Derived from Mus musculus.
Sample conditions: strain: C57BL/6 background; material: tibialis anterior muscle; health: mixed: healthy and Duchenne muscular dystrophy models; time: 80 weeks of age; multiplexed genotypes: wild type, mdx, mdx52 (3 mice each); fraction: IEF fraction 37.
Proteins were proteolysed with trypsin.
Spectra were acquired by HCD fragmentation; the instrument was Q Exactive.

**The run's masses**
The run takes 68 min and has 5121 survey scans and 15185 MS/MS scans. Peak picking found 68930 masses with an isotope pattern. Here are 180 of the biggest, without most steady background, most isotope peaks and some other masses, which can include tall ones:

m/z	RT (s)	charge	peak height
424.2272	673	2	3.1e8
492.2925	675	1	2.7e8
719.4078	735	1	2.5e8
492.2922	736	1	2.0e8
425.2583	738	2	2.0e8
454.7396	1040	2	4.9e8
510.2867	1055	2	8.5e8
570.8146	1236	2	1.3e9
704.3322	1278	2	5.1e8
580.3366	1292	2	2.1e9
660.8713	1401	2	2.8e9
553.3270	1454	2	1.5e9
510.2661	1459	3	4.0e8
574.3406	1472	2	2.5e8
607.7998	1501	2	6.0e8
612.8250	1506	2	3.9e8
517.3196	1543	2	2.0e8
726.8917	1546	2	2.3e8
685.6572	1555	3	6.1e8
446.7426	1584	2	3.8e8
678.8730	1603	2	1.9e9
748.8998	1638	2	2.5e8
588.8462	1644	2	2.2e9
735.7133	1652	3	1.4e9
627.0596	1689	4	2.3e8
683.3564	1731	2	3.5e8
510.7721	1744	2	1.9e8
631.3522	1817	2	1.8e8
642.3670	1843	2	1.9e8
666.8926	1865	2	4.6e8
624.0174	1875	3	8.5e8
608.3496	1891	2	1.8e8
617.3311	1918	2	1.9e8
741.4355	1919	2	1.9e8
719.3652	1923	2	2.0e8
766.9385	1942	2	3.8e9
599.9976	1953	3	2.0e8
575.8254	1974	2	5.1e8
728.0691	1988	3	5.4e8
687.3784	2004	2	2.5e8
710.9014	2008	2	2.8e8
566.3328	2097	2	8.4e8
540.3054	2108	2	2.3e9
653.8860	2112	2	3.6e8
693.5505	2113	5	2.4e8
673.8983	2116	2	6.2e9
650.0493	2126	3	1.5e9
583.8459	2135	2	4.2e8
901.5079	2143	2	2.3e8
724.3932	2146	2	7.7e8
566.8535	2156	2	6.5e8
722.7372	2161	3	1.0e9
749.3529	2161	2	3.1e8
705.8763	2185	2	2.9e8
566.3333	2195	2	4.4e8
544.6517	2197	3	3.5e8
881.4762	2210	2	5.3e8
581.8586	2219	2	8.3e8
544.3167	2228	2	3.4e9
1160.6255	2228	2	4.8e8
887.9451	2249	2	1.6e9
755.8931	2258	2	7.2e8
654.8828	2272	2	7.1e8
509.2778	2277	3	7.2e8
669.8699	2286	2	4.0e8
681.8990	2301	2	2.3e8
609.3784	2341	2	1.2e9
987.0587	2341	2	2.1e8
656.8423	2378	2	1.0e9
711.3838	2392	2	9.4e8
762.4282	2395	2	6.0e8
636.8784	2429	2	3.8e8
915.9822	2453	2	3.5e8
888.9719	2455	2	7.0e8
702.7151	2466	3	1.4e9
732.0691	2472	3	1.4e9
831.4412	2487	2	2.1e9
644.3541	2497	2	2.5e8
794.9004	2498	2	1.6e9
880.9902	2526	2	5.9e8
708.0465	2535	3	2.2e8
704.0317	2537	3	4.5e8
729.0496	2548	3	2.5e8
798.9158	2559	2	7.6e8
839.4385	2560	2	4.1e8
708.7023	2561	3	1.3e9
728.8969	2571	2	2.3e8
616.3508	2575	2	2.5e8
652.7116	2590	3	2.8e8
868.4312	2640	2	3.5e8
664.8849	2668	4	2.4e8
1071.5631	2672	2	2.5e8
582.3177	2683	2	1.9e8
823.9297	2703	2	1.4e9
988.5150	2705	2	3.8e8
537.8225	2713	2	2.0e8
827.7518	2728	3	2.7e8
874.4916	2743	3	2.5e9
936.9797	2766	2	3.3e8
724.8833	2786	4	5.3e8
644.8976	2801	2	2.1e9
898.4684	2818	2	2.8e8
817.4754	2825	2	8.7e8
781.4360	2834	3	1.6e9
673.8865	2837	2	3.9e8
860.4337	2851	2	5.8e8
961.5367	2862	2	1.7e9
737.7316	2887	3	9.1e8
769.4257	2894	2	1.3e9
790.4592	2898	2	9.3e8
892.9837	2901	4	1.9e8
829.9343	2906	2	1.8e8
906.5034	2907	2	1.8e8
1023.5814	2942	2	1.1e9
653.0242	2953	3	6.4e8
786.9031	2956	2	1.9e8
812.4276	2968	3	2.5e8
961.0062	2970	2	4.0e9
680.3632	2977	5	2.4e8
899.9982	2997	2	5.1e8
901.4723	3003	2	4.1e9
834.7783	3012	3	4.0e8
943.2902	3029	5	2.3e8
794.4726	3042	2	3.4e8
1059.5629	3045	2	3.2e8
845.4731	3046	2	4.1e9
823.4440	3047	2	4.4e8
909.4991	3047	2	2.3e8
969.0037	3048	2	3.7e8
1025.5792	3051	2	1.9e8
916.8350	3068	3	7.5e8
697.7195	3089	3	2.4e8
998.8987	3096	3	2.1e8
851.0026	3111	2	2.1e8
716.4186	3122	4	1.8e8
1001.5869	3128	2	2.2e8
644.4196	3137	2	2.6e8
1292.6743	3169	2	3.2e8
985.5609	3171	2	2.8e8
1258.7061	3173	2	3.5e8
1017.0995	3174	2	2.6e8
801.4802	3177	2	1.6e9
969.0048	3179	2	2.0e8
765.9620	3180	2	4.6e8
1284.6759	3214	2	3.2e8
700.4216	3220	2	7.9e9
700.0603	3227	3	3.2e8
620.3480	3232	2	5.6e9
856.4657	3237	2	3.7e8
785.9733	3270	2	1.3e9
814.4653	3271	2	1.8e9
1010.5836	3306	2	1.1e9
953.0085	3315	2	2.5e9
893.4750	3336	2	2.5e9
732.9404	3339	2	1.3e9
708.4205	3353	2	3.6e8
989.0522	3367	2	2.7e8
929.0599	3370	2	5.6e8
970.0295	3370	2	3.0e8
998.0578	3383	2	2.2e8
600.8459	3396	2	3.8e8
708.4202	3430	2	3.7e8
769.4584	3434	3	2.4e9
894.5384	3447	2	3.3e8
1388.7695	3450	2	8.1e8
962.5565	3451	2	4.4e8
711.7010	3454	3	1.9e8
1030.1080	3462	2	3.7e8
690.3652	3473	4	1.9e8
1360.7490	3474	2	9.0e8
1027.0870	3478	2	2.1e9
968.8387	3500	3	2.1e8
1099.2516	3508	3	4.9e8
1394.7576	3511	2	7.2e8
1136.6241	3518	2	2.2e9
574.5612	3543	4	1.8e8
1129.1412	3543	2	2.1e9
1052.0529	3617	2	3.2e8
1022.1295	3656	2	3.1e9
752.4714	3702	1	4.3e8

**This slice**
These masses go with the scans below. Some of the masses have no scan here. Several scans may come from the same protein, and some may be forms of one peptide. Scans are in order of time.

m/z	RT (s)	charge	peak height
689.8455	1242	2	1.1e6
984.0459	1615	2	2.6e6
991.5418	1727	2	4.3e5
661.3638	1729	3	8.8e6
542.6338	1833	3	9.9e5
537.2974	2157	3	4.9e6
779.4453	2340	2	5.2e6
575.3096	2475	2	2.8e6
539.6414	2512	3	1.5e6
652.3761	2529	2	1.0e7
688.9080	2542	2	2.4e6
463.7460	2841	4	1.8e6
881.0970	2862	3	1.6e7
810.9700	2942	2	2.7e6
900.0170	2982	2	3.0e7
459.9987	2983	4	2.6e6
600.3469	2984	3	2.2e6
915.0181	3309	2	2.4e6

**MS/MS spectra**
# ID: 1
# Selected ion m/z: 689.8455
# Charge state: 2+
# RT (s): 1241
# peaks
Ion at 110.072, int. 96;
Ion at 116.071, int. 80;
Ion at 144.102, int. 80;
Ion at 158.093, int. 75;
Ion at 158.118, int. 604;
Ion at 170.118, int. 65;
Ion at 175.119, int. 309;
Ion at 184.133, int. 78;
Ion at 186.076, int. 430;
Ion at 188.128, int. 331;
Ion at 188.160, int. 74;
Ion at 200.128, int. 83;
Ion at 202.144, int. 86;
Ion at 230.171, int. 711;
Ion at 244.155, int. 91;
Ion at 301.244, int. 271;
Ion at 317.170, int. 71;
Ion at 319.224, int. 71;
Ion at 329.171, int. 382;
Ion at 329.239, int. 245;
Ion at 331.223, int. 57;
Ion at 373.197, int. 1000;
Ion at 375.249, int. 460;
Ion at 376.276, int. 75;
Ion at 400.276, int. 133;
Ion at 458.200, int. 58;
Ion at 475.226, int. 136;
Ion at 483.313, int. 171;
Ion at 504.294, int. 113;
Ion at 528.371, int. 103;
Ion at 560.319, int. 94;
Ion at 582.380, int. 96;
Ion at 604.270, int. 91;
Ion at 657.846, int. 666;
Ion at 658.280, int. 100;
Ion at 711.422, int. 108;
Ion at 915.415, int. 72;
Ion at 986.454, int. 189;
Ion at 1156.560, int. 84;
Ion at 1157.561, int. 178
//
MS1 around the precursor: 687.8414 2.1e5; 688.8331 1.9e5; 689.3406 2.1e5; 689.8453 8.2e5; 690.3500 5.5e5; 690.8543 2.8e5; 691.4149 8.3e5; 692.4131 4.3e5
Shortlist:
1. [TMT6plex]-VAM[Oxidation]VEENGER, probability 99%
Protein: NudC domain-containing protein 3 (Nudcd3, Q8R1N4)
Assignments: y1-NH3+ 158.093; y1+ 175.119; cleaved tag 230.171; a1+ 301.244; b1+ 329.239; b2+ 400.276; y4-NH3+ 458.200; y4+ 475.226; b3-CH4SO+ 483.313; b4-CH4SO+ 582.380; y5+ 604.270; precursor-CH4SO++ 657.846; b5-CH4SO+ 711.422; y8-CH4SO+ 915.415; y9-CH4SO+ 986.454

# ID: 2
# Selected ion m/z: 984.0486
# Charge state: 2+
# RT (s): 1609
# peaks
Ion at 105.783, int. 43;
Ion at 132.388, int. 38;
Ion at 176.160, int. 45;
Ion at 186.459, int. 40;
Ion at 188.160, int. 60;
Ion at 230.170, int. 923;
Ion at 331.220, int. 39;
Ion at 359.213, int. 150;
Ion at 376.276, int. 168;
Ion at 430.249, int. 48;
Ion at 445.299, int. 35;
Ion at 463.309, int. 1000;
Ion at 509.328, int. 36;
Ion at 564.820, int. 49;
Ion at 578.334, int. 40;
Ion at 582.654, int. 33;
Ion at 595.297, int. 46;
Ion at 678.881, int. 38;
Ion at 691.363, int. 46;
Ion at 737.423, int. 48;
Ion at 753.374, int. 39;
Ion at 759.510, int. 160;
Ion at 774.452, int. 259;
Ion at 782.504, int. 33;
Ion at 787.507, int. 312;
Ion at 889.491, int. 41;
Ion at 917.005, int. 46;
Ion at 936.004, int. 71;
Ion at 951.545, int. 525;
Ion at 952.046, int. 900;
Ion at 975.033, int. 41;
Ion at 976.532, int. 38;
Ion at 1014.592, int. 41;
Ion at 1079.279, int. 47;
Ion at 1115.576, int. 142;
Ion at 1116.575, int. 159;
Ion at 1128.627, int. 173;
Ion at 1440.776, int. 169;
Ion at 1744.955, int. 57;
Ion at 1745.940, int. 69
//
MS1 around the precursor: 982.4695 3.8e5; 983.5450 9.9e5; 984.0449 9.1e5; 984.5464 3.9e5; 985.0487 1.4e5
Shortlist:
1. [TMT6plex]-EAK[TMT6plex]PEDLM[Oxidation]DSK[TMT6plex] selected as M+1, probability 99%
Protein: Vesicle-associated membrane protein-associated protein B (Vapb, Q9QY76)
Assignments: cleaved tag 230.170; a1+ 331.220; b1+ 359.213; y1+ 376.276; b2+ 430.249; y2-H2O+ 445.299; y2+ 463.309; b6++ 564.820; y3+ 578.334; a3+ 759.510; y5-CH4SO+ 774.452; b3+ 787.507; precursor-CH4SO++ 951.545; precursor-CH4SO++ isotope 952.046; precursor-NH3++ 975.033; y8-CH4SO+ 1115.576; y8-CH4SO+ isotope 1116.575; b6+ 1128.627

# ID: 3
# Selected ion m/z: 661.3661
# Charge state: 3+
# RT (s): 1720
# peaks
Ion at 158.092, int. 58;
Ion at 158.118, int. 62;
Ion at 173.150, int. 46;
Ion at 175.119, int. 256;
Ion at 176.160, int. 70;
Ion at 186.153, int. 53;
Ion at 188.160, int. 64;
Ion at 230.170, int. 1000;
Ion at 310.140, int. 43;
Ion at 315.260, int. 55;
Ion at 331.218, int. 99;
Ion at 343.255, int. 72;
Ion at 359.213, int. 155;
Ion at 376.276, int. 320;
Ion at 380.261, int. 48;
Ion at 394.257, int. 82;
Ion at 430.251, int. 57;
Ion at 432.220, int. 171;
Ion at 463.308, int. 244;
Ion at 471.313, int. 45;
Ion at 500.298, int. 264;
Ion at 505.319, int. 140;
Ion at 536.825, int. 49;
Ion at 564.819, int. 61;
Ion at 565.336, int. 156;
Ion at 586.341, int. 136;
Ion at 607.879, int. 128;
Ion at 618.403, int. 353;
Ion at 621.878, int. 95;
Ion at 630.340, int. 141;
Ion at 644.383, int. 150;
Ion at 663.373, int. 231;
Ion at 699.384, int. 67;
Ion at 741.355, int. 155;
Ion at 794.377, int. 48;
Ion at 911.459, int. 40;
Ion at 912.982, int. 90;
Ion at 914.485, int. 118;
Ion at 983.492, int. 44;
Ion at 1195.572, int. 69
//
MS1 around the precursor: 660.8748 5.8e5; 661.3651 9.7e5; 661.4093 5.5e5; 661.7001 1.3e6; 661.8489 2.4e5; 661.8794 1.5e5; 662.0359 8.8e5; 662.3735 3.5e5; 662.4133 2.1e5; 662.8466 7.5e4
Shortlist:
1. [TMT6plex]-EAK[TMT6plex]PEDLM[Dioxidation]DSK[TMT6plex], probability 85%
2. something else, probability 15%
Protein: Vesicle-associated membrane protein-associated protein B (Vapb, Q9QY76)
Assignments: cleaved tag 230.170; a1+ 331.218; b1+ 359.213; y1+ 376.276; b3++ 394.257; b2+ 430.251; y2+ 463.308; b6++ 564.819; int. K[TMT6plex]PED 699.384; y8+ 1195.572

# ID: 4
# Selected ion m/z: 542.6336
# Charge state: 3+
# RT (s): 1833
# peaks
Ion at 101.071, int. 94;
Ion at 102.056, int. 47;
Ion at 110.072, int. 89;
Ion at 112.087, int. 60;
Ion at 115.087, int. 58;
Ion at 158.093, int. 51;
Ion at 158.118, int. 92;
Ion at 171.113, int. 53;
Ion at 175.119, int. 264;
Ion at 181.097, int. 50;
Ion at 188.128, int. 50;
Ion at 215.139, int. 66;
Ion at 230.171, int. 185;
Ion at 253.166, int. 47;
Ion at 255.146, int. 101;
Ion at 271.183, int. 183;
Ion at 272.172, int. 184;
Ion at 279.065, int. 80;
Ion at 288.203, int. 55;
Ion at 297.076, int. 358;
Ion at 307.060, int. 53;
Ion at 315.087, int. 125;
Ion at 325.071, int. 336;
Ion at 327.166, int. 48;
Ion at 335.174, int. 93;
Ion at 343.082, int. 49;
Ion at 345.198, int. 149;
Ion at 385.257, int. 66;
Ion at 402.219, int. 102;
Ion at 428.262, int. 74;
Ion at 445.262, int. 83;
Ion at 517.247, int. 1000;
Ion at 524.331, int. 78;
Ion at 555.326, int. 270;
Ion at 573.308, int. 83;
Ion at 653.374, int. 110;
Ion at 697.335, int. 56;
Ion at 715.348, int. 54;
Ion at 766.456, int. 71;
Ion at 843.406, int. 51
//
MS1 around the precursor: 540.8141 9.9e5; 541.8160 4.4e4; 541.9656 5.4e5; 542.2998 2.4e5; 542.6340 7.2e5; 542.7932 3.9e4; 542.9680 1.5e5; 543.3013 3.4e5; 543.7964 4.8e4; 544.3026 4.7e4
Shortlist:
1. [TMT6plex]-DGDPTQIELRPR, probability 99%
Protein: Voltage-dependent L-type calcium channel subunit alpha-1S (Cacna1s, Q02789)
Assignments: immonium Q 101.071; immonium E 102.056; immonium R-NH3 112.087; y1-NH3+ 158.093; y1+ 175.119; cleaved tag 230.171; y2-NH3+ 255.146; y4++ 271.183; y2+ 272.172; int. PTQ 327.166; b1+ 345.198; b2+ 402.219; b3+ 517.247; y4-NH3+ 524.331; y9++ 555.326; y5-NH3+ 653.374; b5-H2O+ 697.335; b5+ 715.348; y6-NH3+ 766.456; b6+ 843.406

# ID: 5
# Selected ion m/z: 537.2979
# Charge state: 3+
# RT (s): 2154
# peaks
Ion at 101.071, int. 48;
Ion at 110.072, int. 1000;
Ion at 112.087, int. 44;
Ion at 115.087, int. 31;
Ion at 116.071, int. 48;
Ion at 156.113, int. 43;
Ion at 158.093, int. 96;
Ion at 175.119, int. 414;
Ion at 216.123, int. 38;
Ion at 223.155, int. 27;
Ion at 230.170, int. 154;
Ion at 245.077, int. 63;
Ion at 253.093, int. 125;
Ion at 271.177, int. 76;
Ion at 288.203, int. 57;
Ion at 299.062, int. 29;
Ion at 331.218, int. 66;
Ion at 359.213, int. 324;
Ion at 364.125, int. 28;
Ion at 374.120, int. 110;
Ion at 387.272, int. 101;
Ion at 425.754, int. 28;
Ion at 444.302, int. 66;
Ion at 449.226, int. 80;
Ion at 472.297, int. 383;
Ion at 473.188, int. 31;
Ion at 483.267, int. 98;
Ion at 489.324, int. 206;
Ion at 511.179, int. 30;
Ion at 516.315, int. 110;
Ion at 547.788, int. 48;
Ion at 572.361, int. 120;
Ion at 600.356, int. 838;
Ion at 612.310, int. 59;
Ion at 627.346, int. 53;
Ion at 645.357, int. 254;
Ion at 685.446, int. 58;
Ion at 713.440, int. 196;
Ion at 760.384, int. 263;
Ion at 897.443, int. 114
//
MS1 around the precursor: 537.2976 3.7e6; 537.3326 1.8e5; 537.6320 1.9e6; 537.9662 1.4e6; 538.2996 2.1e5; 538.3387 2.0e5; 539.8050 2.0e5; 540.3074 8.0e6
Shortlist:
1. [TMT6plex]-ELQIHDEEVLR, probability 99%
Protein: FERM domain-containing protein 8 (Frmd8, Q3UFK8)
Assignments: immonium Q 101.071; immonium H 110.072; immonium R-NH3 112.087; y1-NH3+ 158.093; y1+ 175.119; cleaved tag 230.170; int. DE 245.077; int. HD 253.093; y2-NH3+ 271.177; y2+ 288.203; a1+ 331.218; b1+ 359.213; int. DEE 374.120; y3+ 387.272; b5++ 425.754; a2+ 444.302; y7++ 449.226; b2+ 472.297; int. DEEV 473.188; b6++ 483.267; int. HDEE 511.179; y4+ 516.315; b7++ 547.788; a3+ 572.361; b3+ 600.356; b8++ 612.310; y5-H2O+ 627.346; y5+ 645.357; a4+ 685.446; b4+ 713.440; y6+ 760.384; y7+ 897.443

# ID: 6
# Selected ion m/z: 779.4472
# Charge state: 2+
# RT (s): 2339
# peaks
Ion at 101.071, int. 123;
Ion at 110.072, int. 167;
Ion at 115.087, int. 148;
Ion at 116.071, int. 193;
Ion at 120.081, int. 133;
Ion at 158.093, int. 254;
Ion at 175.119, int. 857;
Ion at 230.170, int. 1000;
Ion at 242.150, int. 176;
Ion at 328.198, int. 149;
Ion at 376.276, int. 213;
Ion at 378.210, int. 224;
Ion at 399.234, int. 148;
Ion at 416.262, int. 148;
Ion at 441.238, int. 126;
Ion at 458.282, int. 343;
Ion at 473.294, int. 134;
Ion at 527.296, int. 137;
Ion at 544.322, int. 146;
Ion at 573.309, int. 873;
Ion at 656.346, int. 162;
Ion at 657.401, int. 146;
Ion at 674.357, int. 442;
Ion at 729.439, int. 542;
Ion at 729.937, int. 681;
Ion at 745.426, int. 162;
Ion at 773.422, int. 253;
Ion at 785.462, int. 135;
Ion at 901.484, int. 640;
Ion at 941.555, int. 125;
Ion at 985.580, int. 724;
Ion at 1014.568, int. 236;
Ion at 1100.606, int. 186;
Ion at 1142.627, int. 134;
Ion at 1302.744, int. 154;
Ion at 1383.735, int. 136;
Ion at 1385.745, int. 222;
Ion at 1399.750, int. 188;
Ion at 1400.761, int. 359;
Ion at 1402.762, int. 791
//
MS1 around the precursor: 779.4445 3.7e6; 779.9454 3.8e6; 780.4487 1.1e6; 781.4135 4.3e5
Shortlist:
1. [TMT6plex]-K[Succinyl]DTVQIQAGLR, probability 90%
Protein: Voltage-dependent L-type calcium channel subunit alpha-1S (Cacna1s, Q02789)
Assignments: immonium Q 101.071; y1-NH3+ 158.093; y1+ 175.119; cleaved tag 230.170; int. QI 242.150; y3-NH3+ 328.198; y4-NH3+ 399.234; y4+ 416.262; b1+ 458.282; y5-NH3+ 527.296; y5+ 544.322; b2+ 573.309; b3-H2O+ 656.346; y6+ 657.401; b3+ 674.357; a4+ 745.426; b4+ 773.422; y7+ 785.462; b5+ 901.484; y9+ 985.580; b6+ 1014.568; y10+ 1100.606; b7+ 1142.627

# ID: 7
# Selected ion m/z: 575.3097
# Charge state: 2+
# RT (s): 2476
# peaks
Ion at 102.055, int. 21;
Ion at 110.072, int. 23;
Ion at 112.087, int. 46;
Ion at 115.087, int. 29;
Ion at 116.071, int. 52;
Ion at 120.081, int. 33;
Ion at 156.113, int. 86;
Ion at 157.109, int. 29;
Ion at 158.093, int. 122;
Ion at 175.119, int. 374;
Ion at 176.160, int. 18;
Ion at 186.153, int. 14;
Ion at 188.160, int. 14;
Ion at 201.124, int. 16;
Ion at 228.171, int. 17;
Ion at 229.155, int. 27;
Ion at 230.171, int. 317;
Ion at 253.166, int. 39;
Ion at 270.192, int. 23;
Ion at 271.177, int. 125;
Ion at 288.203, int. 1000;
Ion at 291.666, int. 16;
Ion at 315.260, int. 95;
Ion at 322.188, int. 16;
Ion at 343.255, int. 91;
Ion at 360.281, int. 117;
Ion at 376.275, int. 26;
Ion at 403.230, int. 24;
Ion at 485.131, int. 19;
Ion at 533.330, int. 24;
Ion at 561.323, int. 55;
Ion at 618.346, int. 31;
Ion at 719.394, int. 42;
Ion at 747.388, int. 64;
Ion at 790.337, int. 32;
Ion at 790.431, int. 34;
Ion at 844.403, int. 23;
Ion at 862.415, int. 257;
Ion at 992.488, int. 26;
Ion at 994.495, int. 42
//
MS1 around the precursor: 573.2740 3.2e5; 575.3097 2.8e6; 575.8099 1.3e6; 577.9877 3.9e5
Shortlist:
1. [TMT6plex]-IW[Dioxidation]GEDLR, probability 90%
Protein: Nicotinamide phosphoribosyltransferase (Nampt, Q99KQ4)
Assignments: immonium E 102.055; immonium R-NH3 112.087; y1-H2O+ 157.109; y1-NH3+ 158.093; y1+ 175.119; cleaved tag 230.171; y2-H2O+ 270.192; y2-NH3+ 271.177; y2+ 288.203; a1+ 315.260; b1+ 343.255; y3+ 403.230; a2+ 533.330; b2+ 561.323; b3+ 618.346; a4+ 719.394; b4+ 747.388; y6-NH3+ 790.337; b5-H2O+ 844.403; b5+ 862.415

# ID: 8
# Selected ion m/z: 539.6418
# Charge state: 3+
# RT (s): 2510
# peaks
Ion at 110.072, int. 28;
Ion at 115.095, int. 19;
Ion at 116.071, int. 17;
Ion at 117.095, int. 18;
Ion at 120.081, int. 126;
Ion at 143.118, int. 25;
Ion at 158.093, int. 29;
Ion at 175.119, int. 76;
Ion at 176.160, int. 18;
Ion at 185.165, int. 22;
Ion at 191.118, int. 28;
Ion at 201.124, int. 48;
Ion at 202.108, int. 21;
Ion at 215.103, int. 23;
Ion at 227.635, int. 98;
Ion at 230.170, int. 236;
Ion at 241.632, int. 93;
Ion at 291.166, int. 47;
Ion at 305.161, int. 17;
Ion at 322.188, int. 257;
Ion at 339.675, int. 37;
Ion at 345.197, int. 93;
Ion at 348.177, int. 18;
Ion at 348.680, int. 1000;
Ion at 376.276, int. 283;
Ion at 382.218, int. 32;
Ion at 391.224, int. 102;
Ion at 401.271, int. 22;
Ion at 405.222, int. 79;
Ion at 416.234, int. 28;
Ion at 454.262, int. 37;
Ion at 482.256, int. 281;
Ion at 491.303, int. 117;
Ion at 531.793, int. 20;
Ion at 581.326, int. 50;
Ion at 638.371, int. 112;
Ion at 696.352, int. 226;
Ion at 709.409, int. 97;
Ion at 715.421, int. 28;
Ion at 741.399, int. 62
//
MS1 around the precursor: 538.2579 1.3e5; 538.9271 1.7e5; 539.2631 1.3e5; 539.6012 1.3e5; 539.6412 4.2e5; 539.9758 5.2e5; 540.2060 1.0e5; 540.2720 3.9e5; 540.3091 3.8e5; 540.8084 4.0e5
Shortlist:
1. [TMT6plex]-DHVDIVAFDK[TMT6plex], probability 99%
Protein: DENN domain-containing protein 4B (Dennd4b, Q3U1Y4)
Assignments: immonium H 110.072; immonium F 120.081; int. VD 215.103; cleaved tag 230.170; b2++ 241.632; b3++ 291.166; b4-H2O++ 339.675; b1+ 345.197; b4++ 348.680; y1+ 376.276; b5++ 405.222; a2+ 454.262; b2+ 482.256; y2+ 491.303; b3+ 581.326; y3+ 638.371; b4+ 696.352; y4+ 709.409

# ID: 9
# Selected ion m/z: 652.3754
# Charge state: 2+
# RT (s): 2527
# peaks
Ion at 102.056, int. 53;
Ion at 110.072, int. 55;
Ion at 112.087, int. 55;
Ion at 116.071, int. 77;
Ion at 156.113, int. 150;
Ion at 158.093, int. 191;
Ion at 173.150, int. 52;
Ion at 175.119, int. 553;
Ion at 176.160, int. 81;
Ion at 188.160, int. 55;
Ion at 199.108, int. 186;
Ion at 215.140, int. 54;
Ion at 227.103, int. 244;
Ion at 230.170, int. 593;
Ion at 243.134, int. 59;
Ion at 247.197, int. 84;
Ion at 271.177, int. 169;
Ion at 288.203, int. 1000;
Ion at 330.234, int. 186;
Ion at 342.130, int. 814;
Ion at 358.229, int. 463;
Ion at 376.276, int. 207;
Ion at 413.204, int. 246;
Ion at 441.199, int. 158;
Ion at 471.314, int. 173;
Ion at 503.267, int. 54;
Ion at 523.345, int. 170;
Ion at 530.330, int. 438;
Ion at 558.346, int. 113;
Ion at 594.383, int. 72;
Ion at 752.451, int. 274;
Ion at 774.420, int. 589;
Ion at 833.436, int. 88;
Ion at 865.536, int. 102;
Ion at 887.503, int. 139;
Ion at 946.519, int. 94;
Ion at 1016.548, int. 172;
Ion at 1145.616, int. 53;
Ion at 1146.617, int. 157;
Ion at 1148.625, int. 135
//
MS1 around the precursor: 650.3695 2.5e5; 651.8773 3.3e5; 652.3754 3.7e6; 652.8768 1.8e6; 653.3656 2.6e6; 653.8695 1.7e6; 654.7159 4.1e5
Shortlist:
1. [TMT6plex]-QLSTDLELR, probability 99%
Protein: Early endosome antigen 1 (Eea1, Q8BL66)
Assignments: immonium E 102.056; immonium R-NH3 112.087; y1-NH3+ 158.093; y1+ 175.119; int. LE-CO 215.140; cleaved tag 230.170; int. LE 243.134; y2-NH3+ 271.177; y2+ 288.203; a1+ 330.234; b1+ 358.229; b2+ 471.314; y4+ 530.330; b3+ 558.346; b5+ 774.420; y7+ 833.436; b6+ 887.503; y8+ 946.519; b7+ 1016.548

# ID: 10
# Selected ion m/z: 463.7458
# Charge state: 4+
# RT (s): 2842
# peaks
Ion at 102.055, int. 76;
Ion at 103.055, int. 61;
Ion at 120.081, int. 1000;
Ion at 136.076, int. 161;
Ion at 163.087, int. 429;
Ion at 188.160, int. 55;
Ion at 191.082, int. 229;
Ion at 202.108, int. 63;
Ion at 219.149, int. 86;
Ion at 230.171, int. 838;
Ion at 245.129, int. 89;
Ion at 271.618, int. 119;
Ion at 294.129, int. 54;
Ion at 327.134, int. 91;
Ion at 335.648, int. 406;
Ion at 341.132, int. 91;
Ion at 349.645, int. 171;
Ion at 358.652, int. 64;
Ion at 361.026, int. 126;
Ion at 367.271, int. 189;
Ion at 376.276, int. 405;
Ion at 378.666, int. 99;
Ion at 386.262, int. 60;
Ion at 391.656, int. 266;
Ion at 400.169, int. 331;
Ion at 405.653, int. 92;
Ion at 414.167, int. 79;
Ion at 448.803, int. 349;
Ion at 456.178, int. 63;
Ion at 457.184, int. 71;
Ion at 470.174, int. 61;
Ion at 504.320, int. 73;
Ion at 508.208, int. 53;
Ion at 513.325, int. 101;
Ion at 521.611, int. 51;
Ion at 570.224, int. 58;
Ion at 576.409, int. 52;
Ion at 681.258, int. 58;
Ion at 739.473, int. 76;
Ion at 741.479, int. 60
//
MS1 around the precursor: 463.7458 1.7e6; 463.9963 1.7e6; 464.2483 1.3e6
Shortlist: no confident match

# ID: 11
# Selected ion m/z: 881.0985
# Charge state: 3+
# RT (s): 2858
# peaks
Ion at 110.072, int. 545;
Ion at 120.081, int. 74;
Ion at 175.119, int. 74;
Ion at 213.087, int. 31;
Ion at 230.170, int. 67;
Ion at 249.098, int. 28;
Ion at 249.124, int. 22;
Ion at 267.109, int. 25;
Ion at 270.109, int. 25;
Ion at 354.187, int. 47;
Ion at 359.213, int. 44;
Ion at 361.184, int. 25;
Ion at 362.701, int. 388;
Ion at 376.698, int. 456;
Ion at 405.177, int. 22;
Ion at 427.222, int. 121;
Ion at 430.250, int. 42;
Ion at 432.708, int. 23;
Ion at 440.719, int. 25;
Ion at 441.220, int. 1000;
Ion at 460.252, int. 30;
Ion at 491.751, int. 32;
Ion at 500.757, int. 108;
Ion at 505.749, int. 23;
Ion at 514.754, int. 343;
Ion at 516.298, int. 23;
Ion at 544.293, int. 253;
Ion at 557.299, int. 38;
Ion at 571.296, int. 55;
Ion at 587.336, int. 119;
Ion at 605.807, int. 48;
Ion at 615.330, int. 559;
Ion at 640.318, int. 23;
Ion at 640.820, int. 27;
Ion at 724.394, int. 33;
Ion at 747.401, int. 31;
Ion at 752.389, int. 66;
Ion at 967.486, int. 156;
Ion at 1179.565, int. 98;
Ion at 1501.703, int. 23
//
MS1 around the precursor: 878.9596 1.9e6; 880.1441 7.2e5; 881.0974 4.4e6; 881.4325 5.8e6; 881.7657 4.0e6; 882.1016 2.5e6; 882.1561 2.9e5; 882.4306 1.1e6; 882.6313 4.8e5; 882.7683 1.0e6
Shortlist:
1. [TMT6plex]-EANAHEFISSFPDGYSTVVGER, probability 99%
Protein: Mitochondrial potassium channel ATP-binding subunit (Abcb8, Q9CXJ4)
Assignments: immonium H 110.072; immonium F 120.081; y1+ 175.119; int. PD 213.087; cleaved tag 230.170; int. HE-H2O 249.098; int. HE 267.109; int. PDG 270.109; b1+ 359.213; y3+ 361.184; b5++ 376.698; b2+ 430.250; b6-NH3++ 432.708; b6++ 441.220; y4+ 460.252; b7-H2O++ 505.749; b7++ 514.754; a3+ 516.298; b3+ 544.293; b8++ 571.296; a4+ 587.336; b9-H2O++ 605.807; b4+ 615.330; a5+ 724.394; y7+ 747.401; b5+ 752.389; y9+ 967.486; y11+ 1179.565

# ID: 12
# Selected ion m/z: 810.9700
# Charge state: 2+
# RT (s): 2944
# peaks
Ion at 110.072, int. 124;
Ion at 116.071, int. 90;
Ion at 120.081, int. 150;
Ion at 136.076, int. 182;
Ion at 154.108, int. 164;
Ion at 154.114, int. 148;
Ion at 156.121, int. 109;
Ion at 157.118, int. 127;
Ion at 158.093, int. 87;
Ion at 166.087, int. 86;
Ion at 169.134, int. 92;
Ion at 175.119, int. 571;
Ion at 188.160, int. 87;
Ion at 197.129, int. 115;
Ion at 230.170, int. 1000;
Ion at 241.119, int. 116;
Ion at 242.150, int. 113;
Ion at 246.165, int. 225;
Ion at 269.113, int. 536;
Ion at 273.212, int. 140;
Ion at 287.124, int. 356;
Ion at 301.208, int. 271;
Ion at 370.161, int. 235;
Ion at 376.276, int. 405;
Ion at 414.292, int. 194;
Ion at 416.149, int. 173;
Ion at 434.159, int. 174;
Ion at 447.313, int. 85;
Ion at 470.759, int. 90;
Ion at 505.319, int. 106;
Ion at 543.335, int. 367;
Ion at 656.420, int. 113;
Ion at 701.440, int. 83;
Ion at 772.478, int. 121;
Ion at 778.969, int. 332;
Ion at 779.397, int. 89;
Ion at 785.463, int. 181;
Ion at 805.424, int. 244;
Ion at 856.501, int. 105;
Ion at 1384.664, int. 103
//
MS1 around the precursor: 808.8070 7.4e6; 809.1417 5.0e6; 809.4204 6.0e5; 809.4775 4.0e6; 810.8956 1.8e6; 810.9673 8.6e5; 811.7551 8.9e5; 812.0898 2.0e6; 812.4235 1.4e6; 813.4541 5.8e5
Shortlist:
1. [TMT6plex]-ALELEAM[Oxidation]LEK[TMT6plex], probability 99%
Protein: Pericentrin (Pcnt, P48725)
Assignments: cleaved tag 230.170; a1+ 273.212; b1+ 301.208; y1+ 376.276; b2+ 414.292; y2+ 505.319; b3+ 543.335; b4+ 656.420; y4-CH4SO+ 701.440; y5-CH4SO+ 772.478; precursor-CH4SO++ 778.969; b5+ 785.463; b6+ 856.501

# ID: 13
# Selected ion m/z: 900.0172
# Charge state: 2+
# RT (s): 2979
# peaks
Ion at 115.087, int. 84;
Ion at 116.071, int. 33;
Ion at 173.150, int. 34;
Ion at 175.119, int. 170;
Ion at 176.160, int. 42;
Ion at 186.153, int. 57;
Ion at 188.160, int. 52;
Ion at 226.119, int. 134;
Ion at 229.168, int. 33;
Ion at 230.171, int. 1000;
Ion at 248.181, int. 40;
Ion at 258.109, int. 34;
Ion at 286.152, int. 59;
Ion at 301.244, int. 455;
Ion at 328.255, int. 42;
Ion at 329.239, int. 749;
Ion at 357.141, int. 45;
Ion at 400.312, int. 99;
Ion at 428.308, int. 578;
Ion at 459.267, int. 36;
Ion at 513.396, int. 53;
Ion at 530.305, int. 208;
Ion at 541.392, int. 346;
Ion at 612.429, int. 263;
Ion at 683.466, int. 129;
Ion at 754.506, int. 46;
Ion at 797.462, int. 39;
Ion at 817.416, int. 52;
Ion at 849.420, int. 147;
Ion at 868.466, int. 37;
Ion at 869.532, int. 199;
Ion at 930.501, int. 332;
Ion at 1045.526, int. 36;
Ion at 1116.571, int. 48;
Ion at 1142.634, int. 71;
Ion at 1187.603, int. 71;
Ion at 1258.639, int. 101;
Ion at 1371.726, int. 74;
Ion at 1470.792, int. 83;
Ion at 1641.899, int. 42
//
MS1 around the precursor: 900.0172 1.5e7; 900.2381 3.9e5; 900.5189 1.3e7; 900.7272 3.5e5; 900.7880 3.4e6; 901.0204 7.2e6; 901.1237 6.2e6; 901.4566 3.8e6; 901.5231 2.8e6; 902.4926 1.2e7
Shortlist:
1. [TMT6plex]-VVLAAADLGTEAGVQR, probability 99%
Protein: Sepiapterin reductase (Spr, Q64105)
Assignments: y1+ 175.119; cleaved tag 230.171; int. AAD 258.109; y2-NH3+ 286.152; a1+ 301.244; b1+ 329.239; a2+ 400.312; b2+ 428.308; y4+ 459.267; a3+ 513.396; y5+ 530.305; b3+ 541.392; b4+ 612.429; b5+ 683.466; b6+ 754.506; y8+ 817.416; b7+ 869.532; y9+ 930.501; y10+ 1045.526; y11+ 1116.571; y12+ 1187.603; y13+ 1258.639; y14+ 1371.726; y15+ 1470.792

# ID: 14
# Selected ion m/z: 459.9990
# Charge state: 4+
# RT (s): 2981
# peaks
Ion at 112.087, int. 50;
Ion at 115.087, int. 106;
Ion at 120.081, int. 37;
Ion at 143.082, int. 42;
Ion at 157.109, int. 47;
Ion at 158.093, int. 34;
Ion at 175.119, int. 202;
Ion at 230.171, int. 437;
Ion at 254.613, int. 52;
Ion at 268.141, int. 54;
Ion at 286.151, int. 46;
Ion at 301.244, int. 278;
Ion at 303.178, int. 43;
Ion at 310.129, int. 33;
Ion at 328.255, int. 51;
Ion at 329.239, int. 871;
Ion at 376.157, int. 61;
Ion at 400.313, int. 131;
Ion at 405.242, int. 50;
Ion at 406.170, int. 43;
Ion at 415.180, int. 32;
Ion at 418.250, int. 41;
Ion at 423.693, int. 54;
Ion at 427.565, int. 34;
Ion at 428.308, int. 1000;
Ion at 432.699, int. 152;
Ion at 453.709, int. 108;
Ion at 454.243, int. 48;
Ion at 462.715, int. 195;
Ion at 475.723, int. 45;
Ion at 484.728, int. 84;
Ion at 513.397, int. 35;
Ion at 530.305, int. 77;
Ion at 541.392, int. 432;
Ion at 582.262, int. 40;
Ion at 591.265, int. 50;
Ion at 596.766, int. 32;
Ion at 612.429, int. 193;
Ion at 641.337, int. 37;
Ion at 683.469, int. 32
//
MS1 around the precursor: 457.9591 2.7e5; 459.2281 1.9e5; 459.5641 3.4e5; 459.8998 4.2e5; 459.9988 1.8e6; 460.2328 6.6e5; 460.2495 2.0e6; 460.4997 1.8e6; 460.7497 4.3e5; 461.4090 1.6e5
Compared with scan 13, this peptide measures about 37.95 Da heavier. Recurring here: scan 13's b1+, b2+, b3+, b4+, b5+, y1+ and y5+.
Shortlist:
1. [TMT6plex]-VVLAAADLGTEAGVQR plus a calcium ion in place of two protons (+37.947 Da), site not determined, probability 90%
Protein: Sepiapterin reductase (Spr, Q64105)
Assignments: immonium R-NH3 112.087; int. AA-CO 115.087; int. AA 143.082; y1-H2O+ 157.109; y1-NH3+ 158.093; y1+ 175.119; cleaved tag 230.171; y2-NH3+ 286.151; a1+ 301.244; y2+ 303.178; b1+ 329.239; a2+ 400.313; b2+ 428.308; y9-H2O++ 475.723; y9++ 484.728; a3+ 513.397; y5+ 530.305; b3+ 541.392; b4+ 612.429; b5+ 683.469

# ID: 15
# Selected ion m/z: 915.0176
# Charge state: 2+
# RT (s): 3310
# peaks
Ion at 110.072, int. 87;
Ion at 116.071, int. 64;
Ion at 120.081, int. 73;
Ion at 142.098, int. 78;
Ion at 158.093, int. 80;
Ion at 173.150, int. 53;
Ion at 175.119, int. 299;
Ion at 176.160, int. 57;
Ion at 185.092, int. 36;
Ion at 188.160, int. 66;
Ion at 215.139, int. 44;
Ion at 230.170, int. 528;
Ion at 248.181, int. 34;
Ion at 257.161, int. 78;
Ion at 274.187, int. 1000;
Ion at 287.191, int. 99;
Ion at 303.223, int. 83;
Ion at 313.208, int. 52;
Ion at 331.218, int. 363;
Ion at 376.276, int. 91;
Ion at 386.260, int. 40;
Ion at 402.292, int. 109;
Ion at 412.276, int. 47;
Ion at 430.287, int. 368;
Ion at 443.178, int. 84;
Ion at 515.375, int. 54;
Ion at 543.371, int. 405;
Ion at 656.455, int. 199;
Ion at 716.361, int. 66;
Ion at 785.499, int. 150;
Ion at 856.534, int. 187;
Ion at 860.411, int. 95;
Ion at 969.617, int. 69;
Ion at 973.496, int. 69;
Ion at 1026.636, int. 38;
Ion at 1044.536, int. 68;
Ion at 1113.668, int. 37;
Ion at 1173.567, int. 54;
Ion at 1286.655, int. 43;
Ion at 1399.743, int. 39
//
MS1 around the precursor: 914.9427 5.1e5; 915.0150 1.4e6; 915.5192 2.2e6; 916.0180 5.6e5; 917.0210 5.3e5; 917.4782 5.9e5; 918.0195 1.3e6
Shortlist:
1. [TMT6plex]-TVLLEALGSPSE[Methyl]DVR, probability 70%
2. [TMT6plex]-TVLLEALGSPSED[Methyl]VR, probability 15%
3. something else, probability 15%
The fragments leave the site open.
Protein: Cullin-associated NEDD8-dissociated protein 2 (Cand2, Q6ZQ73)
Assignments (best match): y1-NH3+ 158.093; y1+ 175.119; int. SP 185.092; cleaved tag 230.170; y2-NH3+ 257.161; y2+ 274.187; a1+ 303.223; b1+ 331.218; a2+ 402.292; b2-H2O+ 412.276; b2+ 430.287; int. PSE[Methyl]D 443.178; a3+ 515.375; b3+ 543.371; b4+ 656.455; y6+ 716.361; b5+ 785.499; b6+ 856.534; y8+ 860.411; b7+ 969.617; y9+ 973.496; b8+ 1026.636; y10+ 1044.536; b9+ 1113.668; y11+ 1173.567; y12+ 1286.655; y13+ 1399.743

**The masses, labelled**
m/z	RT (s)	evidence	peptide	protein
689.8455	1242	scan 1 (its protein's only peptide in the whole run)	[TMT6plex]-VAM[Oxidation]VEENGER	Nudcd3 (rests on one peptide)
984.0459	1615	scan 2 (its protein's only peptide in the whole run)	[TMT6plex]-EAK[TMT6plex]PEDLM[Oxidation]DSK[TMT6plex] selected as M+1	Vapb (rests on one peptide)
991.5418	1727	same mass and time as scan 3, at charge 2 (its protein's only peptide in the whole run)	[TMT6plex]-EAK[TMT6plex]PEDLM[Dioxidation]DSK[TMT6plex]	Vapb (rests on one peptide)
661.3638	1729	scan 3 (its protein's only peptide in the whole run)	[TMT6plex]-EAK[TMT6plex]PEDLM[Dioxidation]DSK[TMT6plex]	Vapb (rests on one peptide)
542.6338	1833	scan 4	[TMT6plex]-DGDPTQIELRPR	Cacna1s
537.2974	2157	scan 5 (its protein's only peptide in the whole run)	[TMT6plex]-ELQIHDEEVLR	Frmd8 (rests on one peptide)
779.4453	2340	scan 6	[TMT6plex]-K[Succinyl]DTVQIQAGLR	Cacna1s
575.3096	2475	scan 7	[TMT6plex]-IW[Dioxidation]GEDLR	Nampt
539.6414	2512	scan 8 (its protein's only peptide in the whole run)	[TMT6plex]-DHVDIVAFDK[TMT6plex]	Dennd4b (rests on one peptide)
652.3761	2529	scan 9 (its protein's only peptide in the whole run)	[TMT6plex]-QLSTDLELR	Eea1 (rests on one peptide)
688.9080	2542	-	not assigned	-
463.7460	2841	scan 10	not assigned	-
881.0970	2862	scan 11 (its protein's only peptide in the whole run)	[TMT6plex]-EANAHEFISSFPDGYSTVVGER	Abcb8 (rests on one peptide)
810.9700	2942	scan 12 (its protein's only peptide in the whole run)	[TMT6plex]-ALELEAM[Oxidation]LEK[TMT6plex]	Pcnt (rests on one peptide)
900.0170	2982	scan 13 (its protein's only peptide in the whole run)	[TMT6plex]-VVLAAADLGTEAGVQR	Spr (rests on one peptide)
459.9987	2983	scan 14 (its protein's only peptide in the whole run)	[TMT6plex]-VVLAAADLGTEAGVQR with a calcium ion in place of two protons (+37.947 Da) (unlocalised)	Spr (rests on one peptide)
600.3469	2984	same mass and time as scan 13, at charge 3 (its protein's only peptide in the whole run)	[TMT6plex]-VVLAAADLGTEAGVQR	Spr (rests on one peptide)
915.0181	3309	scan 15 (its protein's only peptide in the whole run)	[TMT6plex]-TVLLEALGSPSE[Methyl]DVR (site uncertain)	Cand2 (rests on one peptide)

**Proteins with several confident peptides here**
- Scans 4 and 6: 2 peptides of Voltage-dependent L-type calcium channel subunit alpha-1S (Cacna1s, Q02789). These scans cover residues 977-988 and 1550-1560 of its 1852 residues.